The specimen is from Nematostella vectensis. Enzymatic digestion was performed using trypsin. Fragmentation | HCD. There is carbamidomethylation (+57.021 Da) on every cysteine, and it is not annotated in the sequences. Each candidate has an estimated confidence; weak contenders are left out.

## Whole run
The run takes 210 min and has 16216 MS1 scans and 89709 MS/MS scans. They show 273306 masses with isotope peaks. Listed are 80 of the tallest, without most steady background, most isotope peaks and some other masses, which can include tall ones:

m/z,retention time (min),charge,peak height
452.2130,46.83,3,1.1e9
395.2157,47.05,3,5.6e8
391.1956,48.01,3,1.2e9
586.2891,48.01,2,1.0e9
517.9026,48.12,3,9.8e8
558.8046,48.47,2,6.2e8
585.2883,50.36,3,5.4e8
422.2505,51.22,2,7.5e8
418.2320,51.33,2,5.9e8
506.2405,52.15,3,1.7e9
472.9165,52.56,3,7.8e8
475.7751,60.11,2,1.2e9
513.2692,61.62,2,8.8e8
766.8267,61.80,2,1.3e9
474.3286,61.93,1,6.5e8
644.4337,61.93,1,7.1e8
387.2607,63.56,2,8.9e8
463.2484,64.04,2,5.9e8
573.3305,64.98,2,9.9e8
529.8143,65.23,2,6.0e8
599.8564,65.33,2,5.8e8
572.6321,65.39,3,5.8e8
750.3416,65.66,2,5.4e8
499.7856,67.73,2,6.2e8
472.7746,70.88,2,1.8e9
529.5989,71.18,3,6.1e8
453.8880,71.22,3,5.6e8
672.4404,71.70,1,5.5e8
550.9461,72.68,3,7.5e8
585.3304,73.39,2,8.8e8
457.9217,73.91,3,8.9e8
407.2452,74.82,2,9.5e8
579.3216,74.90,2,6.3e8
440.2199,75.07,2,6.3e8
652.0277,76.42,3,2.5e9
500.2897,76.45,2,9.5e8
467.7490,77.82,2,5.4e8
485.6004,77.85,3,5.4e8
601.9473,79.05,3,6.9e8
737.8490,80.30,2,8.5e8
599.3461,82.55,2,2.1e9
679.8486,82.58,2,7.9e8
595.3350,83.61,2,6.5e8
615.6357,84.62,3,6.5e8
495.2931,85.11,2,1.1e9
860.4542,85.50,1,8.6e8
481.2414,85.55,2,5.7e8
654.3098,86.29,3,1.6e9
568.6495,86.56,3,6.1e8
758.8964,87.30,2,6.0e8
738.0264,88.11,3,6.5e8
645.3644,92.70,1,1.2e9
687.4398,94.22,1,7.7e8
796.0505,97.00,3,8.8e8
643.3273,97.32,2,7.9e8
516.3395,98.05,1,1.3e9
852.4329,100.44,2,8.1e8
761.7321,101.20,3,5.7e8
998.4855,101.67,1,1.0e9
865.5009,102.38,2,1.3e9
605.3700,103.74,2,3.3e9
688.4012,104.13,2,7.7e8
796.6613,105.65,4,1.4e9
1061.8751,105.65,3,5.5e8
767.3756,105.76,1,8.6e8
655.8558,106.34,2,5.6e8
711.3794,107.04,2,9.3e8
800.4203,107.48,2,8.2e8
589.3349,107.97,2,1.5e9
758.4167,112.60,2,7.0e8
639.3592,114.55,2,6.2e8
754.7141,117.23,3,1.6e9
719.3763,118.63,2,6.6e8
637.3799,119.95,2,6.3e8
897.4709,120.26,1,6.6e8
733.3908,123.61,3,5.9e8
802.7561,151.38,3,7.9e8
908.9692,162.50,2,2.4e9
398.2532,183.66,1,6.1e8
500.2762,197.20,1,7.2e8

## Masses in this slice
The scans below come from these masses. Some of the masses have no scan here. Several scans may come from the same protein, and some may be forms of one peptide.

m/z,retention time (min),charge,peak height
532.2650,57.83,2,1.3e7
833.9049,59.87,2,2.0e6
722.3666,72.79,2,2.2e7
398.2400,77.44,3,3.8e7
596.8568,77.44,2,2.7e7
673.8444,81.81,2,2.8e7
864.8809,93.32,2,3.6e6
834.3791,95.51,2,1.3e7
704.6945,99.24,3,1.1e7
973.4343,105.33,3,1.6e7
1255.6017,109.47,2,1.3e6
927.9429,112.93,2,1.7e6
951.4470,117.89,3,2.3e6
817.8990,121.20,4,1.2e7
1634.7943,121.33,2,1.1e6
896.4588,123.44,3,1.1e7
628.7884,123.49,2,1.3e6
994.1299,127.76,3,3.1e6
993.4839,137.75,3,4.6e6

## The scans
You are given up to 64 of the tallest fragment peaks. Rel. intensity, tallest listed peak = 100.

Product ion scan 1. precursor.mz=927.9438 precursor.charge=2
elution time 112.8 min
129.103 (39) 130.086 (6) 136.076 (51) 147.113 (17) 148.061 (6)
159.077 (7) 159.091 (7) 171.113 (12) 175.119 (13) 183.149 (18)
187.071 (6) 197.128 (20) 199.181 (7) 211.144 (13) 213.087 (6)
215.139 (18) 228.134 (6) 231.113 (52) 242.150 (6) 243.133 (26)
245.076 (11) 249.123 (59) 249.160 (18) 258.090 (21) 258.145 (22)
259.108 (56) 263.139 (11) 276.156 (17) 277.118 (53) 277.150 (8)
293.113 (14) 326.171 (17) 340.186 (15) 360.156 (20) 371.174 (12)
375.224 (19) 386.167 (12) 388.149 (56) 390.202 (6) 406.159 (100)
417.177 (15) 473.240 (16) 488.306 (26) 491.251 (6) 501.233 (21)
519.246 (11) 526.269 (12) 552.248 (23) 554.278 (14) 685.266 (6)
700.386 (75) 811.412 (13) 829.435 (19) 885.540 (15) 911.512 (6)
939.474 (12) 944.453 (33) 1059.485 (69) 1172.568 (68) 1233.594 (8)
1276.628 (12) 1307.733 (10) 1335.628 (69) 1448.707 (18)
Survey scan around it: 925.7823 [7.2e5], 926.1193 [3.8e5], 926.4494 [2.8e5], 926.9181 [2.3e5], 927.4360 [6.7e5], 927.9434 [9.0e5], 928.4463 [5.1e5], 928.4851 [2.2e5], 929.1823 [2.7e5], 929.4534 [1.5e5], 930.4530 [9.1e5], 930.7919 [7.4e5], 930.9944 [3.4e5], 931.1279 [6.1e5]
First choice: EFEIYLDDEPDLVEK isolated at M+1, very strong, 99%
Source protein: Protein kinase domain-containing protein (NEMVEDRAFT_v1g82599, A7RIM4)
Labelled peaks: 129.103 y1-H2O; 130.086 y1-NH3; 136.076 imm(Y); 147.113 y1; 213.087 int(PD); 215.139 int(EI-CO); 243.133 int(EI); 245.076 int(DE); 249.123 a2; 258.145 y2-H2O; 259.108 b2-H2O; 276.156 y2; 277.118 b2; 326.171 int(PDL); 375.224 y3; 388.149 b3-H2O; 390.202 int(FEI); 406.159 b3; 488.306 y4; 491.251 a4; 501.233 b4-H2O; 519.246 b4; 554.278 int(PDLVE); 700.386 y6; 811.412 y7-H2O; 829.435 y7; 944.453 y8; 1059.485 y9; 1172.568 y10; 1335.628 y11; 1448.707 y12

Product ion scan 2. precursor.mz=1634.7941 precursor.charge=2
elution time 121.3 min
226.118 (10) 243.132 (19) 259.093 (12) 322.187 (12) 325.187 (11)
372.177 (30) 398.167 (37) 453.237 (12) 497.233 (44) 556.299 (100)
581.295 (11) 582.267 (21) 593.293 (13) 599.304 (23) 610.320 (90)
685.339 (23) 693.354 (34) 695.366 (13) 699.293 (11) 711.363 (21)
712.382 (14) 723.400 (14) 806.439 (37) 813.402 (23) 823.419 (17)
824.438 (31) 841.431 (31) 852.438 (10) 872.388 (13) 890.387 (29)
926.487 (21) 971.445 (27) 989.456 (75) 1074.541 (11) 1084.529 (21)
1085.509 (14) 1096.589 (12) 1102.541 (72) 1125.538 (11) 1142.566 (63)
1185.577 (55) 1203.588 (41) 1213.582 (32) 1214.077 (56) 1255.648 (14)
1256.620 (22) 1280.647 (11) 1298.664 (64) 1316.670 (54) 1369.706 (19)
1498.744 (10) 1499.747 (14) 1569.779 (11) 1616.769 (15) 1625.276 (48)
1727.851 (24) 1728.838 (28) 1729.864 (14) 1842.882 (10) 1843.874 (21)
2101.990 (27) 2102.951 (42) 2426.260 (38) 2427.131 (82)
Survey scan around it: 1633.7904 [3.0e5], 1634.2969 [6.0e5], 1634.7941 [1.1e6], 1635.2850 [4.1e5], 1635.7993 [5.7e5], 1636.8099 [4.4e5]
First choice: QVLEELEPQVGSDDSAAELCGLLQEPHFR isolated at M+2, weak, 55%; QVLEELEPQ(+0.98)VGSDDSAAELCGLLQEPHFR isolated at M+1, weak, 45%
The extra dalton could be deamidation or an isotope peak.
Source protein: Membrane palmitoylated protein 2 (NEMVEDRAFT_v1g116416, A7SFE0)
Labelled peaks under the best match: 322.187 y2; 325.187 int(PQV); 372.177 int(LEE); 453.237 b4-NH3; 556.299 y4; 581.295 b5-H2O; 599.304 b5; 685.339 y5; 695.366 b6-NH3; 712.382 b6; 813.402 y6; 823.419 b7-H2O; 841.431 b7; 926.487 y7; 1096.589 y9; 1213.582 y22++; 1214.077 y22++ 13C; 1256.620 y10; 1369.706 y11; 1498.744 y12; 1499.747 y12 13C; 1569.779 y13; 1625.276 p-NH3++; 1727.851 y15; 1842.882 y16; 1843.874 y16 13C

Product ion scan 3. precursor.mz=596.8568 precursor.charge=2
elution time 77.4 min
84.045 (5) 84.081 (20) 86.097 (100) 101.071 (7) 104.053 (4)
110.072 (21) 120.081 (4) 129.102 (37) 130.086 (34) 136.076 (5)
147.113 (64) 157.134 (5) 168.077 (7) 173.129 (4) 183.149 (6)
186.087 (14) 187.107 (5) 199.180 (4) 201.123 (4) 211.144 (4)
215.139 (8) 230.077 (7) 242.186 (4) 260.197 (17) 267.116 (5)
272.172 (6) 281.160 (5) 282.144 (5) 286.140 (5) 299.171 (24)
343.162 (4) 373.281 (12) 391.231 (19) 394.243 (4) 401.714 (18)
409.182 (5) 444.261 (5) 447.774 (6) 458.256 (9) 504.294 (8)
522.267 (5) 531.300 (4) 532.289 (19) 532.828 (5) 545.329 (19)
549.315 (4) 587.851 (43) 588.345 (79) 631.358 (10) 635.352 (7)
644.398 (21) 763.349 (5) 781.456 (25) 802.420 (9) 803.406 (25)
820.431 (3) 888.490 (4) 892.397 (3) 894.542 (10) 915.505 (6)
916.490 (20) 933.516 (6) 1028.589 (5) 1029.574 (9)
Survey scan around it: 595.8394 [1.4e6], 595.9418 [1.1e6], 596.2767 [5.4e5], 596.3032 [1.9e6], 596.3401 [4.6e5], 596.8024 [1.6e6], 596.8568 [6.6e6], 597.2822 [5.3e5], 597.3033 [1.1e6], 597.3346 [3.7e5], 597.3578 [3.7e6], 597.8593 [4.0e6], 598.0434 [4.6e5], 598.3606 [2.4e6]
First choice: QGLLHVGDIIK, very strong, 99%
Source protein: Membrane palmitoylated protein 2 (NEMVEDRAFT_v1g116416, A7SFE0)
Labelled peaks: 84.045 imm(Q-NH3); 84.081 imm(K-NH3); 86.097 imm(L/I); 101.071 a1; 110.072 imm(H); 129.102 y1-H2O; 130.086 y1-NH3; 147.113 y1; 168.077 b2-H2O; 186.087 b2; 242.186 y2-H2O; 260.197 y2; 281.160 b3-H2O; 282.144 b3-NH3; 286.140 int(GDI); 299.171 b3; 373.281 y3; 391.231 y7++; 394.243 b4-H2O; 401.714 b8-H2O++; 409.182 int(HVGD); 447.774 y8++; 458.256 b9-H2O++; 531.300 b5-H2O; 532.289 b5-NH3; 532.828 y10++; 545.329 y5; 549.315 b5; 587.851 p-H2O++; 588.345 p-NH3++; 631.358 b6-NH3; 644.398 y6; 781.456 y7; 802.420 b8-H2O; 803.406 b8-NH3; 820.431 b8; 894.542 y8; 915.505 b9-H2O; 916.490 b9-NH3; 933.516 b9; 1028.589 b10-H2O; 1029.574 b10-NH3

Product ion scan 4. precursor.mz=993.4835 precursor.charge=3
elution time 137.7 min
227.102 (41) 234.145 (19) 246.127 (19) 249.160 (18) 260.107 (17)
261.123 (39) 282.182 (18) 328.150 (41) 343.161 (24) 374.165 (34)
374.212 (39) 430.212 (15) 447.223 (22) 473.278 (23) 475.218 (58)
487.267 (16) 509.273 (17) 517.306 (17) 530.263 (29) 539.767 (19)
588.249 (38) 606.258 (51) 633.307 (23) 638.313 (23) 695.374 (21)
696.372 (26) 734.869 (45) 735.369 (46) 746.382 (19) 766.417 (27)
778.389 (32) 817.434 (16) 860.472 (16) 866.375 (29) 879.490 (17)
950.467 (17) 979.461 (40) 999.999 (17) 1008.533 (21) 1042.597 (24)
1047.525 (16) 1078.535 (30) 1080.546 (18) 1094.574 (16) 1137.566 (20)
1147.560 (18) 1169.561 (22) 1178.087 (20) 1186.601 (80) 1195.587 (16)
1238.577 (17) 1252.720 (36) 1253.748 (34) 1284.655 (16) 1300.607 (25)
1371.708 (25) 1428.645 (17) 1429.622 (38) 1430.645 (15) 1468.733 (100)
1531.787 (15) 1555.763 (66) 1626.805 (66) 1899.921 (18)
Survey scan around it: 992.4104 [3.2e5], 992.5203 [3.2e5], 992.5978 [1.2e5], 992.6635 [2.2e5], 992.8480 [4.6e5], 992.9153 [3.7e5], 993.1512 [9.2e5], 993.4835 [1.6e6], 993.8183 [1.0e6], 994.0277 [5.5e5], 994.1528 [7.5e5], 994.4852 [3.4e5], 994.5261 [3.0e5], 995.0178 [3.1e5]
First choice: TPEFMPYIVCIASPSFEELKEFQSK isolated at M+1, very strong, 99%
Source protein: Membrane palmitoylated protein 2 (NEMVEDRAFT_v1g116416, A7SFE0)
Labelled peaks: 227.102 int(PE); 234.145 y2; 260.107 int(VC); 261.123 int(PY); 328.150 b3; 343.161 int(ASPS); 447.223 a4; 473.278 int(PYIV); 475.218 b4; 509.273 y4; 588.249 b5-H2O; 606.258 b5; 633.307 int(PYIVC); 638.313 y5; 734.869 y12++; 735.369 y12++ 13C; 766.417 y6; 778.389 y13++; 866.375 b7; 879.490 y7; 950.467 y16++; 979.461 b8; 999.999 y17++; 1008.533 y8; 1047.525 y18-H2O++; 1078.535 b9; 1137.566 y9; 1178.087 y20-NH3++; 1186.601 y20++; 1238.577 b10; 1284.655 y10; 1468.733 y12; 1555.763 y13; 1626.805 y14; 1899.921 y16

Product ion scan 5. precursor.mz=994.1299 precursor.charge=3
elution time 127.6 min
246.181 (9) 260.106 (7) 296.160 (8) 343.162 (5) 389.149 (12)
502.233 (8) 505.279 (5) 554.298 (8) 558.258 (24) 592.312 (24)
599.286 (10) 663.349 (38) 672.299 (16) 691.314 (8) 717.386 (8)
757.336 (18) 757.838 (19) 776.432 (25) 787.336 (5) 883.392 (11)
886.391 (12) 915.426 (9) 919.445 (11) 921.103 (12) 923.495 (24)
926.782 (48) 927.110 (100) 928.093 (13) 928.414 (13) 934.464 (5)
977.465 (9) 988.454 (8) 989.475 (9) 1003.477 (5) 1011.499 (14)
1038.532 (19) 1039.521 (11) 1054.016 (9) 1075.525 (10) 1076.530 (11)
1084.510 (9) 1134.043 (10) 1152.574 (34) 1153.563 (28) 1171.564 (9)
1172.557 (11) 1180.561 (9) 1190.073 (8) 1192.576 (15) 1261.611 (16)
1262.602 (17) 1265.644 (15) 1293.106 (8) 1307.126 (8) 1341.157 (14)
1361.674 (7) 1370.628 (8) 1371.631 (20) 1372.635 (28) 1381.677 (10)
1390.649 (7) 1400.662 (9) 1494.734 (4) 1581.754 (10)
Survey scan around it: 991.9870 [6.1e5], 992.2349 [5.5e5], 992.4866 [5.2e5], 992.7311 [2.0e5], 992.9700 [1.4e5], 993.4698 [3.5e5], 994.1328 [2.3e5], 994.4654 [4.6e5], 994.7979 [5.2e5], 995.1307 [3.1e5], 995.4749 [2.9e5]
First choice: SDPPTFDNPNKWSNDLNDFLASCVVK, very strong, 99%
Source protein: Protein kinase domain-containing protein (NEMVEDRAFT_v1g82599, A7RIM4)
Labelled peaks: 246.181 y2; 296.160 int(PPT); 343.162 int(NDL); 505.279 y4; 558.258 int(PPTFD); 592.312 y5; 663.349 y6; 672.299 int(PPTFDN); 691.314 b12-H2O++; 776.432 y7; 923.495 y8; 926.782 y24+++; 927.110 y24+++ 13C; 988.454 p-NH3+++; 1038.532 y9; 1054.016 y18++; 1152.574 y10; 1265.644 y11; 1494.734 y13; 1581.754 y14

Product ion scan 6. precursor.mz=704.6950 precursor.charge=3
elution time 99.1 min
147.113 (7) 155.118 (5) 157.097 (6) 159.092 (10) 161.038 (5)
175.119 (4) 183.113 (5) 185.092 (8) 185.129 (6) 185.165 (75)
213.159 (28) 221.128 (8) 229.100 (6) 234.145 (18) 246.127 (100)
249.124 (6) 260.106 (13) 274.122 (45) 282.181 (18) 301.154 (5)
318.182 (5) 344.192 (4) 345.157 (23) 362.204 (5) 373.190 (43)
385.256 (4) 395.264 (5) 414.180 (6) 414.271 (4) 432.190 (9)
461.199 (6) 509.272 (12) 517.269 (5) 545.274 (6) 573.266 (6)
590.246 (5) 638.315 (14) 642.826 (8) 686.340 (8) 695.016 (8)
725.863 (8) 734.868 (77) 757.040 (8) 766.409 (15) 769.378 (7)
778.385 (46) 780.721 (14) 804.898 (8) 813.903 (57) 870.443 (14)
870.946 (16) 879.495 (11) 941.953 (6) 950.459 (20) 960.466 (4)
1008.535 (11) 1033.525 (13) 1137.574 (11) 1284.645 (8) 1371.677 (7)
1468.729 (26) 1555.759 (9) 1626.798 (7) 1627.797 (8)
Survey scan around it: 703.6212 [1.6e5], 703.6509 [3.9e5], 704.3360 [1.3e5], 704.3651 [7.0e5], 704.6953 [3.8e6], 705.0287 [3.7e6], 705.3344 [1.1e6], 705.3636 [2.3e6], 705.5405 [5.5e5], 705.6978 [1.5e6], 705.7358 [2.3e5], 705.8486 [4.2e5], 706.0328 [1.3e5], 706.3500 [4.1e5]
First choice: IVCIASPSFEELKEFQSK, very strong, 99%
Source protein: Membrane palmitoylated protein 2 (NEMVEDRAFT_v1g116416, A7SFE0)
Labelled peaks: 147.113 y1; 157.097 int(SP-CO); 185.092 int(SP); 185.129 int(IA); 185.165 a2; 213.159 b2; 234.145 y2; 246.127 int(CI-CO); 260.106 int(VC); 274.122 int(CI); 344.192 y3-H2O; 345.157 int(CIA); 362.204 y3; 373.190 b3; 432.190 int(CIAS); 461.199 int(PSFE); 509.272 y4; 590.246 int(PSFEE); 638.315 y5; 642.826 y10++; 686.340 y11++; 725.863 y12-H2O++; 734.868 y12++; 766.409 y6; 769.378 y13-H2O++; 778.385 y13++; 804.898 y14-H2O++; 813.903 y14++; 870.443 y15++; 870.946 y15++ 13C; 879.495 y7; 941.953 y16-NH3++; 950.459 y16++; 1008.535 y8; 1137.574 y9; 1284.645 y10; 1371.677 y11; 1468.729 y12; 1555.759 y13; 1626.798 y14; 1627.797 y14 13C

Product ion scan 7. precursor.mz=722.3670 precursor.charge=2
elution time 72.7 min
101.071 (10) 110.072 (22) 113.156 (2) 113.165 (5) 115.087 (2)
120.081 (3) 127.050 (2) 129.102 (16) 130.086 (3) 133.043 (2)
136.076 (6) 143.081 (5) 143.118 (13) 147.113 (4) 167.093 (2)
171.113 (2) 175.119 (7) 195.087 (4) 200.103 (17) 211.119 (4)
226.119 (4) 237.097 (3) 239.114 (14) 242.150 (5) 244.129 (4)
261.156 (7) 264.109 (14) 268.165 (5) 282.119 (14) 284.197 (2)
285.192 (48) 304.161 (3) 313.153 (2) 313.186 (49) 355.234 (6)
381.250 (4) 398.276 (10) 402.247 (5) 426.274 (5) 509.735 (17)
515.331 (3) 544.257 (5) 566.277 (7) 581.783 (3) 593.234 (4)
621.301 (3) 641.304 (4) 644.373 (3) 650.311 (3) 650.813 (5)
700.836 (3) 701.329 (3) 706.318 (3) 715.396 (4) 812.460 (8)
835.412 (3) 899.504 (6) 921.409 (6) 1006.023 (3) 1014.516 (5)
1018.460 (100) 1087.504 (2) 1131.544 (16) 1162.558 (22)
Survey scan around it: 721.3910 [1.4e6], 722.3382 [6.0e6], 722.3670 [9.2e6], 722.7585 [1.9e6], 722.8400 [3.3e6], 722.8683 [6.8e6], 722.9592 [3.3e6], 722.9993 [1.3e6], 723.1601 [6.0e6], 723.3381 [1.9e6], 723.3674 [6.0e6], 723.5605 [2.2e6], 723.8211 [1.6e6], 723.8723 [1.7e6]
First choice: AAGIIPSQICEER, very strong, 99%
Source protein: Membrane palmitoylated protein 2 (NEMVEDRAFT_v1g116416, A7SFE0)
Labelled peaks: 101.071 imm(Q); 115.087 a2; 133.043 imm(C(cam)); 143.081 b2; 143.118 int(GI-CO); 171.113 int(GI); 175.119 y1; 200.103 b3; 242.150 int(QI); 284.197 int(GII); 285.192 a4; 304.161 y2; 313.153 int(PSQ); 313.186 b4; 355.234 int(AGII); 381.250 int(GIIP); 398.276 a5; 426.274 b5; 509.735 y8++; 566.277 y9++; 593.234 y4; 706.318 y5; 921.409 y7; 1018.460 y8; 1131.544 y9

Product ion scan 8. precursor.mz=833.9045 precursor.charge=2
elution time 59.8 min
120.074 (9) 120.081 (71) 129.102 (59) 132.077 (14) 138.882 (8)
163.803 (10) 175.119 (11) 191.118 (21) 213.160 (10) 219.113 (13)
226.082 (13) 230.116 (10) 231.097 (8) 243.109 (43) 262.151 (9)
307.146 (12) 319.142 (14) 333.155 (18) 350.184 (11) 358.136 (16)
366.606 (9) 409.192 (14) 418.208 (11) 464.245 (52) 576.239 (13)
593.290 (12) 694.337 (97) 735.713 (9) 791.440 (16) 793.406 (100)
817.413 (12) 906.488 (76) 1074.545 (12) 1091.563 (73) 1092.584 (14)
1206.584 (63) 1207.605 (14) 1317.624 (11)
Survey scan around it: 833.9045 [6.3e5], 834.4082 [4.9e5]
First choice: FANQDGQIVTETTSR, very strong, 99%
Source protein: Protein kinase domain-containing protein (NEMVEDRAFT_v1g82599, A7RIM4)
Labelled peaks: 120.081 imm(F); 175.119 y1; 191.118 a2; 213.160 int(IV); 219.113 b2; 231.097 int(TE); 243.109 int(NQ); 262.151 y2; 333.155 b3; 358.136 int(NQD); 464.245 y4; 576.239 b5; 593.290 y5; 694.337 y6; 793.406 y7; 906.488 y8; 1074.545 y10-NH3; 1091.563 y10; 1206.584 y11; 1317.624 y12-NH3

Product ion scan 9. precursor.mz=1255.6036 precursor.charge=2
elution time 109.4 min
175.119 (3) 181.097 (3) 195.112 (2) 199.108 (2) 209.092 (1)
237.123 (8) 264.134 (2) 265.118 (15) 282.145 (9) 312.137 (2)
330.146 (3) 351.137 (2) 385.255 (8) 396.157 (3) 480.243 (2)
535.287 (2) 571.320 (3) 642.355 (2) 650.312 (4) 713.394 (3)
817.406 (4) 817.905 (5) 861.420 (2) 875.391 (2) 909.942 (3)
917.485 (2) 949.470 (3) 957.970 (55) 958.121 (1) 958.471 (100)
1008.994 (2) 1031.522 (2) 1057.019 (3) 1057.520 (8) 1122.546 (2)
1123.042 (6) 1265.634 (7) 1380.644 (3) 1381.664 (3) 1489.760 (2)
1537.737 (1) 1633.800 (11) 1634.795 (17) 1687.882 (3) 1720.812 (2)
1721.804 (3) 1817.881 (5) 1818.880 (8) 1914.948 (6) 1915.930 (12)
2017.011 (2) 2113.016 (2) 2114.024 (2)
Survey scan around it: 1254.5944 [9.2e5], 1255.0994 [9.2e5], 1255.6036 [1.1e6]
First choice: TYMPTPPSPGVDSFNGFAAGEPIR isolated at M+2, very strong, 99%
Source protein: Membrane palmitoylated protein 2 (NEMVEDRAFT_v1g116416, A7SFE0)
Labelled peaks: 175.119 y1; 181.097 int(PT-H2O); 195.112 int(PP); 199.108 int(PT); 237.123 a2; 264.134 int(PPS-H2O); 265.118 b2; 282.145 int(PPS); 312.137 int(MPT-H2O); 330.146 int(MPT); 385.255 y3; 396.157 b3; 480.243 int(PTPPS); 535.287 int(PPSPGV); 571.320 y5; 642.355 y6; 713.394 y7; 817.406 y16++; 817.905 y16++ 13C; 875.391 b8; 917.485 y9; 949.470 y19-NH3++; 957.970 y19++; 958.471 y19++ 13C; 1031.522 y10; 1057.019 y21++; 1057.520 y21++ 13C; 1122.546 y22++; 1123.042 y22++ 13C; 1265.634 y12; 1380.644 y13; 1633.800 y16; 1634.795 y16 13C; 1720.812 y17; 1721.804 y17 13C; 1817.881 y18; 1818.880 y18 13C; 1914.948 y19; 2113.016 y21; 2114.024 y21 13C

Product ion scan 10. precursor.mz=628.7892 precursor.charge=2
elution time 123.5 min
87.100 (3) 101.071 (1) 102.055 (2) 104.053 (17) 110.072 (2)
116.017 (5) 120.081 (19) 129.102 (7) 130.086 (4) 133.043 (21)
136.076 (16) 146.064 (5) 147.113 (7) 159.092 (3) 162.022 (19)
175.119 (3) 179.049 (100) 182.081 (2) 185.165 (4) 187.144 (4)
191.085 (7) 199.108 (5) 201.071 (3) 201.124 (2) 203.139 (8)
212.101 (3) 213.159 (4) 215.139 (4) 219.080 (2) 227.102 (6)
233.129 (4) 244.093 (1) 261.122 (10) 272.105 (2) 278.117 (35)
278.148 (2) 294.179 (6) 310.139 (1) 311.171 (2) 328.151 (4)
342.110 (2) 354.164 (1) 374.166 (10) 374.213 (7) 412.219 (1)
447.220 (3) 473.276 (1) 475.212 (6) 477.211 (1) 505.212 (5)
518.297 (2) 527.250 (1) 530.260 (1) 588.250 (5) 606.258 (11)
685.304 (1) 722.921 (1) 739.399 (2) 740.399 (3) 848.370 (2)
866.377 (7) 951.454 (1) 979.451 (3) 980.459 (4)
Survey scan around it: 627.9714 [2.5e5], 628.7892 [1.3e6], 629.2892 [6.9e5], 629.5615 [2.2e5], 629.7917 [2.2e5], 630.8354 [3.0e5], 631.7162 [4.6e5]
First choice: TPEFMPYIVC, very strong, 99%
Source protein: Membrane palmitoylated protein 2 (NEMVEDRAFT_v1g116416, A7SFE0)
Labelled peaks: 102.055 imm(E); 104.053 imm(M); 120.081 imm(F); 133.043 imm(C(cam)); 136.076 imm(Y); 179.049 y1; 185.165 int(IV-CO); 199.108 b2; 213.159 int(IV); 227.102 int(PE); 233.129 int(PY-CO); 261.122 int(PY); 278.117 y2; 310.139 b3-H2O; 328.151 b3; 473.276 int(PYIV); 505.212 int(PEFM); 588.250 b5-H2O; 606.258 b5; 685.304 b6-H2O; 848.370 b7-H2O; 866.377 b7; 979.451 b8; 980.459 b8 13C

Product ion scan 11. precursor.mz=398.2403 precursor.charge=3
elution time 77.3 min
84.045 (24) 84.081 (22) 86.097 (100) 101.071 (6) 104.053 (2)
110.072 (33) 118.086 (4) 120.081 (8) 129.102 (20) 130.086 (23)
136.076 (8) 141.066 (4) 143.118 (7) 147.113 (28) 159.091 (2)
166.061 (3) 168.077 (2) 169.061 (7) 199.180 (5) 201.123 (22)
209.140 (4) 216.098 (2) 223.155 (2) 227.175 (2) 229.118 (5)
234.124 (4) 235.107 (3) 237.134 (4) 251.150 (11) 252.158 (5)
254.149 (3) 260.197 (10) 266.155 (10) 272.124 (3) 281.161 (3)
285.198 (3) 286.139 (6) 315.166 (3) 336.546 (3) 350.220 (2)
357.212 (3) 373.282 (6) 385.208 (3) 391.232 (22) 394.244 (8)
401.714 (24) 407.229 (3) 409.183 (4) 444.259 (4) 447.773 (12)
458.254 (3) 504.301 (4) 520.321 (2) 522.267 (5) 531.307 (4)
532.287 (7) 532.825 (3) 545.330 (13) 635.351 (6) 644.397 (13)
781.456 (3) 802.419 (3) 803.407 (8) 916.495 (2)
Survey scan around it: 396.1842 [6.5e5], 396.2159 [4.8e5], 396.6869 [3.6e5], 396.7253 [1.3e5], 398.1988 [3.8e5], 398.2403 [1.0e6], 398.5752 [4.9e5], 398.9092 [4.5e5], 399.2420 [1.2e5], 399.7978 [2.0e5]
Same neutral mass as scan 3, in a different charge state and at about the same time. The peaks in common include that scan's y2, y3, y5, y6, y7, y7++, y8++ and y10++.
First choice: QGLLHVGDIIK, very strong, 99%
Source protein: Membrane palmitoylated protein 2 (NEMVEDRAFT_v1g116416, A7SFE0)
Labelled peaks: 84.045 imm(Q-NH3); 84.081 imm(K-NH3); 86.097 imm(L/I); 101.071 a1; 110.072 imm(H); 129.102 y1-H2O; 130.086 y1-NH3; 147.113 y1; 168.077 b2-H2O; 169.061 b2-NH3; 199.180 int(LL-CO); 201.123 int(DI-CO); 209.140 int(HV-CO); 223.155 int(LH-CO); 227.175 int(LL); 229.118 int(DI); 237.134 int(HV); 251.150 int(LH); 260.197 y2; 266.155 b5-H2O++; 272.124 int(VGD); 281.161 b3-H2O; 286.139 int(GDI); 336.546 y9+++; 350.220 int(LHV); 373.282 y3; 385.208 int(VGDI); 391.232 y7++; 394.244 b4-H2O; 401.714 b8-H2O++; 409.183 int(HVGD); 447.773 y8++; 458.254 b9-H2O++; 531.307 b5-H2O; 532.287 b5-NH3; 532.825 y10++; 545.330 y5; 644.397 y6; 781.456 y7; 802.419 b8-H2O; 803.407 b8-NH3; 916.495 b9-NH3

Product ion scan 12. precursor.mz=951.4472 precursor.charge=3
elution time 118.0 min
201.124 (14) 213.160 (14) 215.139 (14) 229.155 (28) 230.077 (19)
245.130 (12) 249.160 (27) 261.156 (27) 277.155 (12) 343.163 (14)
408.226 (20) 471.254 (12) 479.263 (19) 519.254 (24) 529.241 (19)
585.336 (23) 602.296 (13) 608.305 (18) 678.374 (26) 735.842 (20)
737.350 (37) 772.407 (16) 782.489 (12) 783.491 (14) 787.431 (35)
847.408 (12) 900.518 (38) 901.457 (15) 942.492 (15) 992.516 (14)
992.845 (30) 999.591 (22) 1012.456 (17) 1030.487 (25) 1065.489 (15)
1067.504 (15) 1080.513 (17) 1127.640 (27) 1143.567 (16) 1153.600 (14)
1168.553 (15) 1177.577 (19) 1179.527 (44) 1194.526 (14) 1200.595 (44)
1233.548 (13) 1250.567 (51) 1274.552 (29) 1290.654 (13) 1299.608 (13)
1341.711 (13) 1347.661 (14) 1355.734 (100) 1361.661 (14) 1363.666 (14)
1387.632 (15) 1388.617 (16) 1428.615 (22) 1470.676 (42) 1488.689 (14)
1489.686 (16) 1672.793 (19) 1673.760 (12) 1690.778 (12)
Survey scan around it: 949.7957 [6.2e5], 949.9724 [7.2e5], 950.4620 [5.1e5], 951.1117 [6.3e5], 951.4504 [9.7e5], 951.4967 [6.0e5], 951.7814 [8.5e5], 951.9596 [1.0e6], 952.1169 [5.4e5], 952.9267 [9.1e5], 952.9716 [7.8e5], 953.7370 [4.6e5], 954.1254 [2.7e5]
First choice: LYNSYAHYFDLTIANDNVEEAFNK isolated at M+1, very strong, 99%
Source protein: Membrane palmitoylated protein 2 (NEMVEDRAFT_v1g116416, A7SFE0)
Labelled peaks: 249.160 a2; 261.156 y2; 277.155 b2; 343.163 int(NVE); 408.226 y3; 479.263 y4; 608.305 y5; 735.842 b12-H2O++; 737.350 y6; 1012.456 b8; 1065.489 y9; 1179.527 y10; 1233.548 y11-NH3; 1250.567 y11; 1274.552 b10; 1363.666 y12; 1387.632 b11; 1470.676 b12-H2O; 1488.689 b12; 1489.686 b12 13C; 1672.793 b14

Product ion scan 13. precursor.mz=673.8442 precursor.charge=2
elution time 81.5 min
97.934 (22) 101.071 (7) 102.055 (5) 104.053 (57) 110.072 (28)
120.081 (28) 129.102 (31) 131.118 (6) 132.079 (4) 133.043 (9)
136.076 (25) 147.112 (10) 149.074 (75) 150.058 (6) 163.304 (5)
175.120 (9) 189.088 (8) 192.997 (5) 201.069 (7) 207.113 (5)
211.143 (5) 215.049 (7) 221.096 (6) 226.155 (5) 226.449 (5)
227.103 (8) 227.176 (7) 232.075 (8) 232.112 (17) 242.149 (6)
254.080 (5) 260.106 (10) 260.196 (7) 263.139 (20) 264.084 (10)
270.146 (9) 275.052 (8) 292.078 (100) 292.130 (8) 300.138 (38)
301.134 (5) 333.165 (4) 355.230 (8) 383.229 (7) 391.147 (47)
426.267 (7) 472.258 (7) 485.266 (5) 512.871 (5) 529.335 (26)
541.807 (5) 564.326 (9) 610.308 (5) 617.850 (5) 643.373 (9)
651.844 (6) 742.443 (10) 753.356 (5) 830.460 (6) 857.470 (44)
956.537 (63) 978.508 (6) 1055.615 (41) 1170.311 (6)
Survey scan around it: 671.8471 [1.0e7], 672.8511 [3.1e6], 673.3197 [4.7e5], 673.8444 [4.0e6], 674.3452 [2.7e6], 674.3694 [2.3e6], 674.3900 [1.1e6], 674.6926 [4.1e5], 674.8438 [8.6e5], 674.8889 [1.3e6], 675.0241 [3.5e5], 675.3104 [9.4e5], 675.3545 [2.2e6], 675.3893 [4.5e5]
First choice: MCVVDVNPTALK, very strong, 99%
Source protein: Membrane palmitoylated protein 2 (NEMVEDRAFT_v1g116416, A7SFE0)
Labelled peaks: 104.053 imm(M); 129.102 y1-H2O; 133.043 imm(C(cam)); 147.112 y1; 232.112 int(CV-CO); 260.106 int(CV); 260.196 y2; 264.084 a2; 270.146 int(PTA); 292.078 b2; 383.229 int(PTAL); 391.147 b3; 529.335 y5; 643.373 y6; 742.443 y7; 857.470 y8; 956.537 y9; 1055.615 y10

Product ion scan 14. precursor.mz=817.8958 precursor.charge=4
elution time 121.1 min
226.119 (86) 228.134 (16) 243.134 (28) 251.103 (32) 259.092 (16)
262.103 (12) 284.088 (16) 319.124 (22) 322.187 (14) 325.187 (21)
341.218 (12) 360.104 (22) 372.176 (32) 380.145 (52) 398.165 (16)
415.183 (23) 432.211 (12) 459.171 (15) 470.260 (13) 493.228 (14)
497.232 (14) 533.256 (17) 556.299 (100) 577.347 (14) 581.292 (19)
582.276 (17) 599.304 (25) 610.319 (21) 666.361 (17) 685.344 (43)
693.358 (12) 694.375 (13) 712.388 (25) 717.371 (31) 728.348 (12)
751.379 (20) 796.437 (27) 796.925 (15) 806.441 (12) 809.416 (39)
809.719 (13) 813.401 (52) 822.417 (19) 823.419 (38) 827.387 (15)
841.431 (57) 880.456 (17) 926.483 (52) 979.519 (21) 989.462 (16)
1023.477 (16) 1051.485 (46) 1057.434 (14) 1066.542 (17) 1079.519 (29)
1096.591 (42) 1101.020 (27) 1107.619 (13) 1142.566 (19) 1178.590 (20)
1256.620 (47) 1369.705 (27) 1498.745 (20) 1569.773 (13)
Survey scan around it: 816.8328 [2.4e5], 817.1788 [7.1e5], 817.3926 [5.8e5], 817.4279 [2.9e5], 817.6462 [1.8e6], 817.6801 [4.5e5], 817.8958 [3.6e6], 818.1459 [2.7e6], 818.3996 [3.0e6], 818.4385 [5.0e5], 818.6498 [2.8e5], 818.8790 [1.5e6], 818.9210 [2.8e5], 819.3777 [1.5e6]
First choice: QVLEELEPQVGSDDSAAELCGLLQEPHFR isolated at M+2, very strong, 98%
Source protein: Membrane palmitoylated protein 2 (NEMVEDRAFT_v1g116416, A7SFE0)
Labelled peaks: 226.119 int(PQ); 228.134 b2; 243.134 int(LE); 259.092 int(EE); 322.187 y2; 325.187 int(PQV); 341.218 b3; 372.176 int(LEE); 470.260 b4; 556.299 y4; 581.292 b5-H2O; 582.276 b5-NH3; 599.304 b5; 685.344 y5; 694.375 b6-H2O; 712.388 b6; 813.401 y6; 823.419 b7-H2O; 841.431 b7; 926.483 y7; 1051.485 y19++; 1066.542 b9; 1096.591 y9; 1101.020 y20++; 1256.620 y10; 1369.705 y11; 1498.745 y12; 1569.773 y13

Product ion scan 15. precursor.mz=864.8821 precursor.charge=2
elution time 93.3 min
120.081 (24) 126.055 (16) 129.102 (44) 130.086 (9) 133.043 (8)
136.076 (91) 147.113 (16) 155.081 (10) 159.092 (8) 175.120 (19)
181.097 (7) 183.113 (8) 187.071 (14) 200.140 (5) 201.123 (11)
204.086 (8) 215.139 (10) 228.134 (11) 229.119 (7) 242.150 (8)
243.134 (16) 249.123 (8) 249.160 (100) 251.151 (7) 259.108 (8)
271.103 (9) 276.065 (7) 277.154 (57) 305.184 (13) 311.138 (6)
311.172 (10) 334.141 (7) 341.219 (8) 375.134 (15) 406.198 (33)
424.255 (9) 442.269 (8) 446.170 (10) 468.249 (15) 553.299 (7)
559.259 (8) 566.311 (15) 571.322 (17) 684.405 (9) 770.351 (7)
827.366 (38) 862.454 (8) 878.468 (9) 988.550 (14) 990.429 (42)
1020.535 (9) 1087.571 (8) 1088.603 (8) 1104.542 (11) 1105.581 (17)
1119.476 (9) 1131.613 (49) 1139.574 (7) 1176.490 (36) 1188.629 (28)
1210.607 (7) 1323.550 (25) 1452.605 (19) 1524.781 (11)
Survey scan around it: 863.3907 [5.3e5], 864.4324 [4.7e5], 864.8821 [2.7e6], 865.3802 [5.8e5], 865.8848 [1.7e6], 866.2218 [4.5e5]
First choice: YLEFGEYGGNMYGTK, very strong, 99%
Source protein: Membrane palmitoylated protein 2 (NEMVEDRAFT_v1g116416, A7SFE0)
Labelled peaks: 120.081 imm(F); 129.102 y1-H2O; 130.086 y1-NH3; 136.076 imm(Y); 147.113 y1; 187.071 int(GE); 215.139 int(LE-CO); 243.134 int(LE); 249.160 a2; 277.154 b2; 305.184 y3; 334.141 int(EFG); 406.198 b3; 468.249 y4; 770.351 y7; 827.366 y8; 990.429 y9; 1119.476 y10; 1176.490 y11; 1323.550 y12; 1452.605 y13

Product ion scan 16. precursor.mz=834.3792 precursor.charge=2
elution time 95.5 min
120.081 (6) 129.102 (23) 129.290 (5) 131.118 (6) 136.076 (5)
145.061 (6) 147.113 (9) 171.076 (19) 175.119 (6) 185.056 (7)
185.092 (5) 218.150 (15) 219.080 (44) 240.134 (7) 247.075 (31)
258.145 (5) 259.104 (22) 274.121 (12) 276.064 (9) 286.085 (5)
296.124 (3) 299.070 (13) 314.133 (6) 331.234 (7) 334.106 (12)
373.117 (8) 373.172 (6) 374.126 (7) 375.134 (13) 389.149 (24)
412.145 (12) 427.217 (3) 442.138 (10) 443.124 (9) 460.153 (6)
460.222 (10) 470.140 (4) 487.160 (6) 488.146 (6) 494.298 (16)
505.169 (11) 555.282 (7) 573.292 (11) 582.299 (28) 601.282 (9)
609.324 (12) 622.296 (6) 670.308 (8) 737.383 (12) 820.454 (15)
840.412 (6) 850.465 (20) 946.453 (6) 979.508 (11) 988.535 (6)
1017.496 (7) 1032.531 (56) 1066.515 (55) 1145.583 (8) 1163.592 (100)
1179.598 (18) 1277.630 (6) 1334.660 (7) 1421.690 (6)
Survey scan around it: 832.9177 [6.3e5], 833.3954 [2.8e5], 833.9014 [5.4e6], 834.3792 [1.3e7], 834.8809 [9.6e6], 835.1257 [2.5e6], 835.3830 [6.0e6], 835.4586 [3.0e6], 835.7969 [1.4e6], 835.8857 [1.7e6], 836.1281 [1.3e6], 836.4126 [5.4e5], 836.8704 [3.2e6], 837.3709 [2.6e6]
First choice: DMSGNPSELQDYLAK, very strong, 99%
Source protein: Membrane palmitoylated protein 2 (NEMVEDRAFT_v1g116416, A7SFE0)
Labelled peaks: 129.102 y1-H2O; 136.076 imm(Y); 145.061 int(SG); 147.113 y1; 185.092 int(PS); 218.150 y2; 219.080 a2; 247.075 b2; 259.104 int(SGN); 296.124 int(PSE-H2O); 314.133 int(PSE); 331.234 y3; 334.106 b3; 373.117 b4-H2O; 427.217 int(PSEL); 487.160 b5-H2O; 488.146 b5-NH3; 494.298 y4; 505.169 b5; 573.292 y10-H2O++; 582.299 y10++; 609.324 y5; 737.383 y6; 850.465 y7; 979.508 y8; 1145.583 y10-H2O; 1163.592 y10; 1277.630 y11; 1334.660 y12; 1421.690 y13
Another precursor seems to contribute: LCDVFPDGSSTLISR [z=2] - 175.119 y1; 274.121 b2; 389.149 b3; 820.454 y8; 1032.531 y10; 1179.598 y11

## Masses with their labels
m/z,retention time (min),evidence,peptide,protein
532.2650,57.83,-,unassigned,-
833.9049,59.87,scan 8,FANQDGQIVTETTSR,Protein kinase domain-containing protein (A7RIM4)
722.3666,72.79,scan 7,AAGIIPSQICEER,Membrane palmitoylated protein 2 (A7SFE0)
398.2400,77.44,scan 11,QGLLHVGDIIK,Membrane palmitoylated protein 2 (A7SFE0)
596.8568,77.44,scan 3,QGLLHVGDIIK,Membrane palmitoylated protein 2 (A7SFE0)
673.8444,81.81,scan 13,MCVVDVNPTALK,Membrane palmitoylated protein 2 (A7SFE0)
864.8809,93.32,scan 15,YLEFGEYGGNMYGTK,Membrane palmitoylated protein 2 (A7SFE0)
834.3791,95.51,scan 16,DMSGNPSELQDYLAK,Membrane palmitoylated protein 2 (A7SFE0)
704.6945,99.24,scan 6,IVCIASPSFEELKEFQSK,Membrane palmitoylated protein 2 (A7SFE0)
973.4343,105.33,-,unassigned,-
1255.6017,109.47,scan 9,TYMPTPPSPGVDSFNGFAAGEPIR isolated at M+2,Membrane palmitoylated protein 2 (A7SFE0)
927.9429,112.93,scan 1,EFEIYLDDEPDLVEK isolated at M+1,Protein kinase domain-containing protein (A7RIM4)
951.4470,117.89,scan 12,LYNSYAHYFDLTIANDNVEEAFNK isolated at M+1,Membrane palmitoylated protein 2 (A7SFE0)
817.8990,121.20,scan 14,QVLEELEPQVGSDDSAAELCGLLQEPHFR isolated at M+2,Membrane palmitoylated protein 2 (A7SFE0)
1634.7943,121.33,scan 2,QVLEELEPQVGSDDSAAELCGLLQEPHFR isolated at M+2 (uncertain),Membrane palmitoylated protein 2 (A7SFE0)
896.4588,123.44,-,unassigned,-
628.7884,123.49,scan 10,TPEFMPYIVC,Membrane palmitoylated protein 2 (A7SFE0)
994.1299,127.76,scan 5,SDPPTFDNPNKWSNDLNDFLASCVVK,Protein kinase domain-containing protein (A7RIM4)
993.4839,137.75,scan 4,TPEFMPYIVCIASPSFEELKEFQSK isolated at M+1,Membrane palmitoylated protein 2 (A7SFE0)

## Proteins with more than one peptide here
- Scans 1, 5 and 8: 3 peptides of Protein kinase domain-containing protein (NEMVEDRAFT_v1g82599, A7RIM4). These scans cover residues 238-263, 436-450 and 513-527 of its 924 residues.
- Scans 2, 3, 4, 6, 7, 9, 10, 11, 12, 13, 14, 15 and 16: 11 peptides of Membrane palmitoylated protein 2 (NEMVEDRAFT_v1g116416, A7SFE0). These scans cover residues 39-67, 80-103, 140-150, 156-170, 244-256, 375-389, 402-413, 417-441 and 467-490 of its 511 residues.